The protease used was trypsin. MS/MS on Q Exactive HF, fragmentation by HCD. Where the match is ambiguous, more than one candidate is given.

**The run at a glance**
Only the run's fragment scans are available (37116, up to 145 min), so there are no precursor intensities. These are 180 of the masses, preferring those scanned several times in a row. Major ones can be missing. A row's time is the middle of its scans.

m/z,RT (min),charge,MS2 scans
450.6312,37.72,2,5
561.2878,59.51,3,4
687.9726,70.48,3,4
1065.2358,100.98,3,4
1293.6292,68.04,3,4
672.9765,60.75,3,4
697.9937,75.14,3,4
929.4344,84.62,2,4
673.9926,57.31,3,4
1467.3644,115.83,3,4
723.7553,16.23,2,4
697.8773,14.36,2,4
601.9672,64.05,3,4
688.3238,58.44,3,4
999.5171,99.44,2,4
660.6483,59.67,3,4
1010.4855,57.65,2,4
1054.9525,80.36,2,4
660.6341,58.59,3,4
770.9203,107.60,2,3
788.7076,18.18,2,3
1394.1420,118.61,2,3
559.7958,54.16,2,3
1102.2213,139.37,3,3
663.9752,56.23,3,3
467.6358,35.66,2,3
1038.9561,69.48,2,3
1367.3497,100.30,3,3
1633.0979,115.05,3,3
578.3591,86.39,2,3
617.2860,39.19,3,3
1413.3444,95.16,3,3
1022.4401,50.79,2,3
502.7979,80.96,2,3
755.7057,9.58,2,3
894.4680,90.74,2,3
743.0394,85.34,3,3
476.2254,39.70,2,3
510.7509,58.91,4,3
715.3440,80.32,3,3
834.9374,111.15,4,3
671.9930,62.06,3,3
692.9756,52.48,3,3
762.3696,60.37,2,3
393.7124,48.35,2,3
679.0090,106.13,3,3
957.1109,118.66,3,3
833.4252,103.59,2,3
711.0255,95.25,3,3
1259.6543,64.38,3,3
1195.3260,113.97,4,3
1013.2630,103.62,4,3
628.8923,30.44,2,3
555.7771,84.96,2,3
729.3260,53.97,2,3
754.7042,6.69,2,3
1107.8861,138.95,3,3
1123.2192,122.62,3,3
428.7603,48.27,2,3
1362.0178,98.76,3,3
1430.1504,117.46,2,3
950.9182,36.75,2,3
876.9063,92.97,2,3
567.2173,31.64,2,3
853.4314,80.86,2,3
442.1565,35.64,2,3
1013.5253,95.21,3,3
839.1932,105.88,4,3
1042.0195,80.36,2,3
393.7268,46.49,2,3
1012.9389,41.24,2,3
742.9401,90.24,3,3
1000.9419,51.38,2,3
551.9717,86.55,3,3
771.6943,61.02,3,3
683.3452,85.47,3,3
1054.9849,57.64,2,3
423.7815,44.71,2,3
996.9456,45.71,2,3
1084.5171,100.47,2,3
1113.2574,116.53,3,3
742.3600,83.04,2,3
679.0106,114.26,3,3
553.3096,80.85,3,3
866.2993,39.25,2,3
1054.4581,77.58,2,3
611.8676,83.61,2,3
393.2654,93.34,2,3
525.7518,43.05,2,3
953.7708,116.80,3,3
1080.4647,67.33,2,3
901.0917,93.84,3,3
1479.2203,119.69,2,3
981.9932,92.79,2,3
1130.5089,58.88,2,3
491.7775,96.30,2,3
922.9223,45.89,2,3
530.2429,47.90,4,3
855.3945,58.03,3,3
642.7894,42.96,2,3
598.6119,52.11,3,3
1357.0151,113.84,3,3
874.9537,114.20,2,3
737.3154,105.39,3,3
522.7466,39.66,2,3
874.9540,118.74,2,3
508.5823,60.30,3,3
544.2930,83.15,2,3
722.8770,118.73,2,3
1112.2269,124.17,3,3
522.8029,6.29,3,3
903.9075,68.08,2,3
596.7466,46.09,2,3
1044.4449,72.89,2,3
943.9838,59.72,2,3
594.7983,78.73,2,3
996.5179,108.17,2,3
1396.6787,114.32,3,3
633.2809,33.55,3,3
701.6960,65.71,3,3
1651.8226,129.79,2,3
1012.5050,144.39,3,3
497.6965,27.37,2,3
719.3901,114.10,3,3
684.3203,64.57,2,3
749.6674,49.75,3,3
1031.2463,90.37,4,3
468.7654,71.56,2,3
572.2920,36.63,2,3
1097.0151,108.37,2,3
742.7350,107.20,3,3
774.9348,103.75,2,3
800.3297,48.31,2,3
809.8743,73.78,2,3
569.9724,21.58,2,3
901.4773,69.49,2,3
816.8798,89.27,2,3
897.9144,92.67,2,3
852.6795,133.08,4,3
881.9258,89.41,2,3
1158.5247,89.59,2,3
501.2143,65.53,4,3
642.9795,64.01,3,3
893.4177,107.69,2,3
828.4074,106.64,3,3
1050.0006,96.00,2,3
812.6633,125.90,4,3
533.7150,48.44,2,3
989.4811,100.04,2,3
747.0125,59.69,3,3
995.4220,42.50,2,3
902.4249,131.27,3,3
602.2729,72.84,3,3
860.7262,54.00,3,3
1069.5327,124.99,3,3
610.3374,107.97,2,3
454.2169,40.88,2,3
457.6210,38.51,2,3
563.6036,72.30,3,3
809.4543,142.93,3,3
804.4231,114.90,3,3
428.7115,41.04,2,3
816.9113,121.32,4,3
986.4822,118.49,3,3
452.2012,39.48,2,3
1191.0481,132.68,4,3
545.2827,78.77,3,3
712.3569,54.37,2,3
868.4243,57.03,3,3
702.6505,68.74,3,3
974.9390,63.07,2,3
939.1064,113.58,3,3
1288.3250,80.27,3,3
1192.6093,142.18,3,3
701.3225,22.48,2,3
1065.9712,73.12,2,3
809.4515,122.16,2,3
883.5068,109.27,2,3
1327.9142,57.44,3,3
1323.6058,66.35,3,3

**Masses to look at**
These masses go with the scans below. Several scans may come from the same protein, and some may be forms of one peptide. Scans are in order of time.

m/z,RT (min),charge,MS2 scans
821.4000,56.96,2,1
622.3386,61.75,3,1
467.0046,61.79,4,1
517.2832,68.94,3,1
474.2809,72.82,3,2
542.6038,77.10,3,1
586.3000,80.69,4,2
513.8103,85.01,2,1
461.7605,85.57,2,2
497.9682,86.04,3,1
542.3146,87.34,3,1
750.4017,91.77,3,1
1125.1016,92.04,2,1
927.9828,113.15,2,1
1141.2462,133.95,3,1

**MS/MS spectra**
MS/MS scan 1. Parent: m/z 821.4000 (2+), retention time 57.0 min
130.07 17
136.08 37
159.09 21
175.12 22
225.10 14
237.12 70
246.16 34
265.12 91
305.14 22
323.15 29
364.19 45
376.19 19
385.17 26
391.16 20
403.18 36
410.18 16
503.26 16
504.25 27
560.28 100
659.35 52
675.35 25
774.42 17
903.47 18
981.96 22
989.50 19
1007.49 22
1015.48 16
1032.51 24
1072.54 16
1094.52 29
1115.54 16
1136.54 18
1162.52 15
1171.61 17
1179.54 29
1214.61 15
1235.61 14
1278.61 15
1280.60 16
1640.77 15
Fragment ions: 175.12 (y1 +R), 376.19 (y3 +SN), 504.25 (y4 +Q), 675.35 (y5 +K(+43.01)), 774.42 (y6 +V), 903.47 (y7 +E), 1032.51 (y8 +E), 1179.54 (y9 +M(+15.99)), 1278.61 (y10 +V), 265.12 (b2 +TY), 364.19 (b3 +V), 1015.48 (y8-17), 1115.54 (y9-64), 1162.52 (y9-17), 1214.61 (y10-64), 237.12 (a2), 136.08 (imm. Y)
Proposed peptide: TYVVM(+15.99)EEVK(+43.01)QSNR 0.90

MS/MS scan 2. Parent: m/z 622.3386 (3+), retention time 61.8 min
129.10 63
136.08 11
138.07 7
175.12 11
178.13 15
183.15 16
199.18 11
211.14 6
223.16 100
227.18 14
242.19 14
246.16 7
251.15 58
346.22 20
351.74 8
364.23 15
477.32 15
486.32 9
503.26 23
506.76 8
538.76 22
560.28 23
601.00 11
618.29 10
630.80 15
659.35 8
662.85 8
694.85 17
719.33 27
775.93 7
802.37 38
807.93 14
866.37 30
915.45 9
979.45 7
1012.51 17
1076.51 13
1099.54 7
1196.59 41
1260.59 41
Fragment ions: 175.12 (y1 +R), 246.16 (y2 +A), 503.26 (y4 +QQ(+0.98)), 618.29 (y5 +D), 719.33 (y6 +T), 866.37 (y7 +M(+15.99)), 979.45 (y8 +I), 1076.51 (y9 +P), 538.76 (y9^2), 1260.59 (y11 +PS), 630.80 (y11^2), 694.85 (y12^2 +K), 807.93 (y14^2 +LL), 251.15 (b2 +HI), 364.23 (b3 +L), 477.32 (b4 +L), 351.74 (b6^2 +KP), 802.37 (y7-64), 915.45 (y8-64), 1012.51 (y9-64), 506.76 (y9-64^2), 1099.54 (y10-64), 1196.59 (y11-64), 662.85 (y12-64^2), 775.93 (y14-64^2), 346.22 (b3-18), 223.16 (a2), 601.00 (precursor-64^3), 183.15 (int PI-28), 199.18 (int IL-28), 211.14 (int PI), 227.18 (int IL), 242.19 (int LK)
Proposed peptide: HILLKPSPIM(+15.99)TDQQ(+0.98)AR 0.50 / HILLKPSPIM(+15.99)TDQ(+0.98)QAR 0.45

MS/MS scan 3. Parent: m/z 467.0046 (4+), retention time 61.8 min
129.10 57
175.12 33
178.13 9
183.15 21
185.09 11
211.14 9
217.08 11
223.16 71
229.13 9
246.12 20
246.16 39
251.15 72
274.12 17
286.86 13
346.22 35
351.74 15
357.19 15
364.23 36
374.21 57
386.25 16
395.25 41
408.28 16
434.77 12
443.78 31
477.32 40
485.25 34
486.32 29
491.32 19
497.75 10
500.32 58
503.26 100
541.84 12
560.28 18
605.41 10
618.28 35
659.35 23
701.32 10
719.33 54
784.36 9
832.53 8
Fragment ions: 175.12 (y1 +R), 246.16 (y2 +A), 374.21 (y3 +Q), 503.26 (y4 +Q(+0.98)), 618.28 (y5 +D), 719.33 (y6 +T), 251.15 (b2 +HI), 364.23 (b3 +L), 477.32 (b4 +L), 605.41 (b5 +K), 351.74 (b6^2 +P), 395.25 (b7^2 +S), 443.78 (b8^2 +P), 500.32 (b9^2 +I), 229.13 (y2-17), 357.19 (y3-17), 485.25 (y4-18), 701.32 (y6-18), 346.22 (b3-18), 386.25 (b7-18^2), 434.77 (b8-18^2), 491.32 (b9-18^2), 223.16 (a2), 183.15 (int PI-28), 185.09 (int PS), 211.14 (int PI), 217.08 (int TD)
Proposed peptide: HILLKPSPIM(+15.99)TDQ(+0.98)QAR 0.95

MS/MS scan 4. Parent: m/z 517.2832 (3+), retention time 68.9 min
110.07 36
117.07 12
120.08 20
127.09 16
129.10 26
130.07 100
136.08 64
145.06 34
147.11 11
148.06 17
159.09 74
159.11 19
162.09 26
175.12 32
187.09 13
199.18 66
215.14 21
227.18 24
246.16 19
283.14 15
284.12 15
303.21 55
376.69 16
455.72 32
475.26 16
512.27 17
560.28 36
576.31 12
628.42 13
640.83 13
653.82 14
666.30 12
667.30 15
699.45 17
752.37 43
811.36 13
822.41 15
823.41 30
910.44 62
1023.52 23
Fragment ions: 175.12 (y1 +R), 303.21 (y2 +K), 475.26 (y4 +GD), 752.37 (y7 +GGY), 376.69 (y7^2), 823.41 (y8 +A), 910.44 (y9 +S), 455.72 (y9^2), 1023.52 (y10 +I), 512.27 (y10^2), 576.31 (y11^2 +K), 640.83 (y12^2 +E), 129.10 (a1), 136.08 (imm. Y)
Proposed peptide: (+43.01)-LLEKISAGGYGDKR 0.50 / LLEK(+43.01)ISAGGYGDKR 0.25 / another sequence or form 0.25

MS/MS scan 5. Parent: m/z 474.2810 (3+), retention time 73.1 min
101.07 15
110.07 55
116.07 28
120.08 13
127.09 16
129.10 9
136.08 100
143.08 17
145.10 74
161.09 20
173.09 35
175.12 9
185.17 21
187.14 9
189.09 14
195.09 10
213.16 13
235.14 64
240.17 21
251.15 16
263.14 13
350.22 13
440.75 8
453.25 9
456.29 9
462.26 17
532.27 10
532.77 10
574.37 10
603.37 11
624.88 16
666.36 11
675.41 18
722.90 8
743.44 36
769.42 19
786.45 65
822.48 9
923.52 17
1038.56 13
Fragment ions: 175.12 (y1 +R), 786.45 (y6), 462.26 (y7^2 +H), 624.88 (y10^2 +LVI), 173.09 (b2 +TA), 769.42 (y6-17), 453.25 (y7-18^2), 145.10 (a2), 350.22 (int VIH), 110.07 (imm. H)
Proposed peptide: TALVIHPTLK(+43.01)ER 0.35 / another sequence or form 0.65

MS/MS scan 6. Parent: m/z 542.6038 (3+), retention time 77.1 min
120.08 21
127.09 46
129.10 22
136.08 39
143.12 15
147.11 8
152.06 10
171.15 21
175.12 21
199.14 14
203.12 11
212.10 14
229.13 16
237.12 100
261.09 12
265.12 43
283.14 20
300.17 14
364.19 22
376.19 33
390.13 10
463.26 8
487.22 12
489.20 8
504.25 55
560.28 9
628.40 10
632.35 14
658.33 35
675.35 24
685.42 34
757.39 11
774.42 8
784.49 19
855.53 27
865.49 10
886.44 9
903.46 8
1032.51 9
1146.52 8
Relative to scan 1, the neutral mass is about 16.00 Da lighter. Shared peaks include scan 1's b3, y1, y3, y4, y5, y6, y7 and y8.
Fragment ions: 175.12 (y1 +R), 376.19 (y3 +SN), 504.25 (y4 +Q), 675.35 (y5 +K(+43.01)), 774.42 (y6 +V), 903.46 (y7 +E), 1032.51 (y8 +E), 265.12 (b2 +TY), 364.19 (b3 +V), 463.26 (b4 +V), 487.22 (y4-17), 658.33 (y5-17), 757.39 (y6-17), 886.44 (y7-17), 1146.52 (y9-17), 237.12 (a2), 171.15 (int VV-28), 199.14 (int VV), 261.09 (int ME), 300.17 (int K(+43.01)Q), 390.13 (int MEE), 489.20 (int VMEE), 136.08 (imm. Y)
Proposed peptide: TYVVMEEVK(+43.01)QSNR 0.90

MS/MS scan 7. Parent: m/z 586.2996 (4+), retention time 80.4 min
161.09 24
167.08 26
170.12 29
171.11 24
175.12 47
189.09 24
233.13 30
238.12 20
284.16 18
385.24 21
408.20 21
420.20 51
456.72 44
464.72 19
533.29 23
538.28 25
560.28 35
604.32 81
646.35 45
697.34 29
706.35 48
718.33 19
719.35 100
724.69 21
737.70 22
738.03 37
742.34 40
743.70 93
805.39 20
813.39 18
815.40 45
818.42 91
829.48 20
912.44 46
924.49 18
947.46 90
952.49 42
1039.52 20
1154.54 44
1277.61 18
Fragment ions: 175.12 (y1 +R), 420.20 (y3 +MN), 533.29 (y4 +I), 604.32 (y5 +A), 719.35 (y6 +D), 818.42 (y7 +V), 947.46 (y8 +E), 538.28 (y9^2 +K), 1277.61 (y11 +SD), 724.69 (y20^3), 743.70 (y21^3 +G), 171.11 (b2 +IG), 952.49 (b10), 924.49 (a10), 161.09 (int TS-28), 189.09 (int TS)
Proposed peptide: IGGTSDRPAPISDKEVDAIMNR 0.99

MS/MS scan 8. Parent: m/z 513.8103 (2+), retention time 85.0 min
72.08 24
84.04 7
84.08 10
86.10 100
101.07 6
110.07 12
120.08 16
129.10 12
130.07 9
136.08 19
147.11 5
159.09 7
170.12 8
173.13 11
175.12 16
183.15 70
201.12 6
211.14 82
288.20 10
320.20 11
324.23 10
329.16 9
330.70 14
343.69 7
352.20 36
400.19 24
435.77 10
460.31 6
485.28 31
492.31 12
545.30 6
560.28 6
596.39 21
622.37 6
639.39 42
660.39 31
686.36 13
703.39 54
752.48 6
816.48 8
Fragment ions: 175.12 (y1 +R), 703.39 (y5), 352.20 (y5^2), 816.48 (y6 +I), 211.14 (b2 +LP), 324.23 (b3 +I), 639.39 (y5-64), 686.36 (y5-17), 320.20 (y5-64^2), 343.69 (y5-17^2), 752.48 (y6-64), 183.15 (a2), 86.10 (imm. L/I)
Proposed peptide: LPIPK(+43.01)LM(+15.99)R 0.30 / another sequence or form 0.70

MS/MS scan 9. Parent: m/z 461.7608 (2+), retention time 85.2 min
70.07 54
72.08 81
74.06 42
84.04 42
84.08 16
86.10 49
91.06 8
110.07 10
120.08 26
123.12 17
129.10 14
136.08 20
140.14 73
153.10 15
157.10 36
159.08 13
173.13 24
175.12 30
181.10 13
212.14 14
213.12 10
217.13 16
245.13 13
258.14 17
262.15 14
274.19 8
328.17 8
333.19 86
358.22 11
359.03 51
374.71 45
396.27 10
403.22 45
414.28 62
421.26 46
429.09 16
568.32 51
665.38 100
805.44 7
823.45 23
Fragment ions: 175.12 (y1 +R), 274.19 (y2 +V), 421.26 (y3 +F), 568.32 (y4 +F), 665.38 (y5 +P), 333.19 (y5^2), 823.45 (y7 +GT), 157.10 (b2 +VG), 258.14 (b3 +T), 374.71 (y6-18^2), 805.44 (y7-18), 403.22 (y7-18^2), 129.10 (a2), 159.08 (int GT), 217.13 (int PF-28), 245.13 (int PF), 70.07 (imm. P), 72.08 (imm. V), 74.06 (imm. T), 120.08 (imm. F)
Proposed peptide: VGTPFFVR 0.99

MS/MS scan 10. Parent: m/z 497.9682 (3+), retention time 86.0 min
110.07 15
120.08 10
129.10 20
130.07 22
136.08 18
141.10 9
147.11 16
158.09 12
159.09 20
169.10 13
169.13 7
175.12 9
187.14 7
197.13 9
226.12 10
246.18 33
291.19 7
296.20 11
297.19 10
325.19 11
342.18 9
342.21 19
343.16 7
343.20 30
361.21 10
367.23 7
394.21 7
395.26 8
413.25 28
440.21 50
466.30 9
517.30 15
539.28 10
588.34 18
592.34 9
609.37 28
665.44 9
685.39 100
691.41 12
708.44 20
Fragment ions: 147.11 (y1 +K), 246.18 (y2 +V), 361.21 (y3 +D), 517.30 (y5 +GV), 588.34 (y6 +A), 685.39 (y7 +P), 343.20 (y7^2), 342.21 (b3 +VAK(+43.01)), 413.25 (b4 +A), 609.37 (b6 +PV), 708.44 (b7 +V), 129.10 (y1-18), 325.19 (b3-17), 592.34 (b6-17), 691.41 (b7-17), 141.10 (int AP-28), 169.10 (int AP), 169.13 (int PV-28), 197.13 (int PV), 226.12 (int PAG), 296.20 (int PVV), 343.16 (int AGVD), 367.23 (int APVV), 395.26 (int PVVV), 440.21 (int PAGVD), 539.28 (int PAGVDV)
Proposed peptide: VAK(+43.01)APVVVPAGVDVK 0.45 / (+43.01)-VAKAPVVVPAGVDVK 0.45

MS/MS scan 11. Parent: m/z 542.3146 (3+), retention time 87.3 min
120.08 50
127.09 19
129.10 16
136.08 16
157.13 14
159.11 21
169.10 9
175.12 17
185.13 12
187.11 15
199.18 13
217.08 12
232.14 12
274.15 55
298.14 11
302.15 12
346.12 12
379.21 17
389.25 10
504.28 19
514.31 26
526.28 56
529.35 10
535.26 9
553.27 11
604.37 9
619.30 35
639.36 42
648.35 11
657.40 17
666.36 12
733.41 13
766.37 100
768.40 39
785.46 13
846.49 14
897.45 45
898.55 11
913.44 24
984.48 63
Fragment ions: 604.37 (y5), 733.41 (y6 +E), 846.49 (y7 +I), 553.27 (b5), 666.36 (b6 +L), 129.10 (y1-18), 535.26 (b5-18), 648.35 (b6-18)
Proposed peptide: HTVQSLIIESLKEK 0.90

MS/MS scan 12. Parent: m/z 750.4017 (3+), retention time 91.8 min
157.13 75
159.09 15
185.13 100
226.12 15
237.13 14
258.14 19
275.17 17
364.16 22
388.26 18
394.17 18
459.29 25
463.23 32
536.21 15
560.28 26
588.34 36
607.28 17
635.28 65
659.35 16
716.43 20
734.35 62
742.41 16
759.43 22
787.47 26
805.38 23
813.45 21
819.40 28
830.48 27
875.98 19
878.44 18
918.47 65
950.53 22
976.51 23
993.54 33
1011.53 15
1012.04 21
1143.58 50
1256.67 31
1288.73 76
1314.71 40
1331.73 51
Fragment ions: 275.17 (y2 +QK), 388.26 (y3 +L), 459.29 (y4 +A), 588.34 (y5 +E), 759.43 (y6 +K(+43.01)), 830.48 (y7 +A), 993.54 (y8 +Y), 1331.73 (y12), 185.13 (b2 +LA), 819.40 (b8), 918.47 (b9 +V), 1143.58 (b12 +PAG), 1256.67 (b13 +I), 258.14 (y2-17), 742.41 (y6-17), 813.45 (y7-17), 976.51 (y8-17), 1314.71 (y12-17), 157.13 (a2), 226.12 (int PAG), 237.13 (int HV), 364.16 (int PEH), 463.23 (int PEHV), 560.28 (int PEHVP)
Proposed peptide: LAVGDPEHVPAGIYAK(+43.01)EALQK 0.90

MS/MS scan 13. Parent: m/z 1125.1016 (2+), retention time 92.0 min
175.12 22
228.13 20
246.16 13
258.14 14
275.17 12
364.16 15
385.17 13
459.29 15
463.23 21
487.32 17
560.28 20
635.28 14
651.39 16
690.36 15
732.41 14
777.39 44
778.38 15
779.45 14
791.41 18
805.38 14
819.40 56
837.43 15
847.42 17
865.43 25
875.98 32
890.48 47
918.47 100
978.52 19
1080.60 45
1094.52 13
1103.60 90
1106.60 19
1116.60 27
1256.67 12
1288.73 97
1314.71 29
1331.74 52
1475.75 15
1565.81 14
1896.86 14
Fragment ions: 275.17 (y2 +QK), 459.29 (y4 +AL), 1331.74 (y12), 819.40 (b8), 918.47 (b9 +V), 1256.67 (b13), 258.14 (y2-17), 1314.71 (y12-17), 791.41 (a8), 890.48 (a9), 228.13 (int AVG), 364.16 (int PEH), 463.23 (int PEHV)
Proposed peptide: LAVGDPEHVPAGIYAK(+43.01)EALQK 0.35 / another sequence or form 0.65

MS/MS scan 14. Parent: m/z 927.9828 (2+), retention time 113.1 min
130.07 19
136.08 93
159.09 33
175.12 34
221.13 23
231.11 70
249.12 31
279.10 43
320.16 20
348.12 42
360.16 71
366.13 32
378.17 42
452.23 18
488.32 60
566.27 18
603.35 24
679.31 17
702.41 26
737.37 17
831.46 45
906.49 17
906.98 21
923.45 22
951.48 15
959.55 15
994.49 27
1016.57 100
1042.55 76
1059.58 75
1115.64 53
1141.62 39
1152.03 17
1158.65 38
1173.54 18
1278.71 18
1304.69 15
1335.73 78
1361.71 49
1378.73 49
Fragment ions: no ion series assigned
Proposed peptide: no confident match

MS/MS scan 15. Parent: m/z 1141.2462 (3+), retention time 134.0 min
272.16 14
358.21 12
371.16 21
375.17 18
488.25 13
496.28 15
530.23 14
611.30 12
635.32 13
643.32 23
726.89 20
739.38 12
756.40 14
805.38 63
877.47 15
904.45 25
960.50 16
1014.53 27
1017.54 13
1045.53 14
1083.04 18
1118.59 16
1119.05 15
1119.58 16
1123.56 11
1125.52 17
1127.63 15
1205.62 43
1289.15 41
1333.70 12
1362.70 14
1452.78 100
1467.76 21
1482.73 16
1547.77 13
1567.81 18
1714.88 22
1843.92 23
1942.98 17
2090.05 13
Fragment ions: 877.47 (y8), 1014.53 (y9 +H), 1127.63 (y10 +I), 1452.78 (y13 +PEV), 726.89 (y13^2), 1567.81 (y14 +D), 1714.88 (y15 +F), 1843.92 (y16 +E), 1942.98 (y17 +V), 2090.05 (y18 +F), 1045.53 (y18^2), 1289.15 (y22^2), 1362.70 (y23^2 +F), 1467.76 (y25^2 +PL), 272.16 (b3 +TAV), 358.21 (int PLF), 375.17 (int PNY), 488.25 (int PNYL), 635.32 (int PNYLF)
Proposed peptide: TAVSEPLFPNYLFVEFDPEVIHTTTINATR 0.90

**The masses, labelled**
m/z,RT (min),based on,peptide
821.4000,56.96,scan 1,TYVVM(+15.99)EEVK(+43.01)QSNR
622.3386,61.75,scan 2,HILLKPSPIM(+15.99)TDQQ(+0.98)AR (site uncertain)
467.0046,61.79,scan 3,HILLKPSPIM(+15.99)TDQ(+0.98)QAR
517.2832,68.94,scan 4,(+43.01)-LLEKISAGGYGDKR (uncertain)
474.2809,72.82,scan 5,TALVIHPTLK(+43.01)ER (only a guess)
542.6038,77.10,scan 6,TYVVMEEVK(+43.01)QSNR
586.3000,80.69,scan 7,IGGTSDRPAPISDKEVDAIMNR
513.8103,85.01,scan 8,LPIPK(+43.01)LM(+15.99)R (only a guess)
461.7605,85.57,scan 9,VGTPFFVR
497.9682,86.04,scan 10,VAK(+43.01)APVVVPAGVDVK (site uncertain)
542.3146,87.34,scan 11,HTVQSLIIESLKEK
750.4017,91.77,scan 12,LAVGDPEHVPAGIYAK(+43.01)EALQK
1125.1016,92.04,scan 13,LAVGDPEHVPAGIYAK(+43.01)EALQK (only a guess)
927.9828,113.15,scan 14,no label
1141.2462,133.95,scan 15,TAVSEPLFPNYLFVEFDPEVIHTTTINATR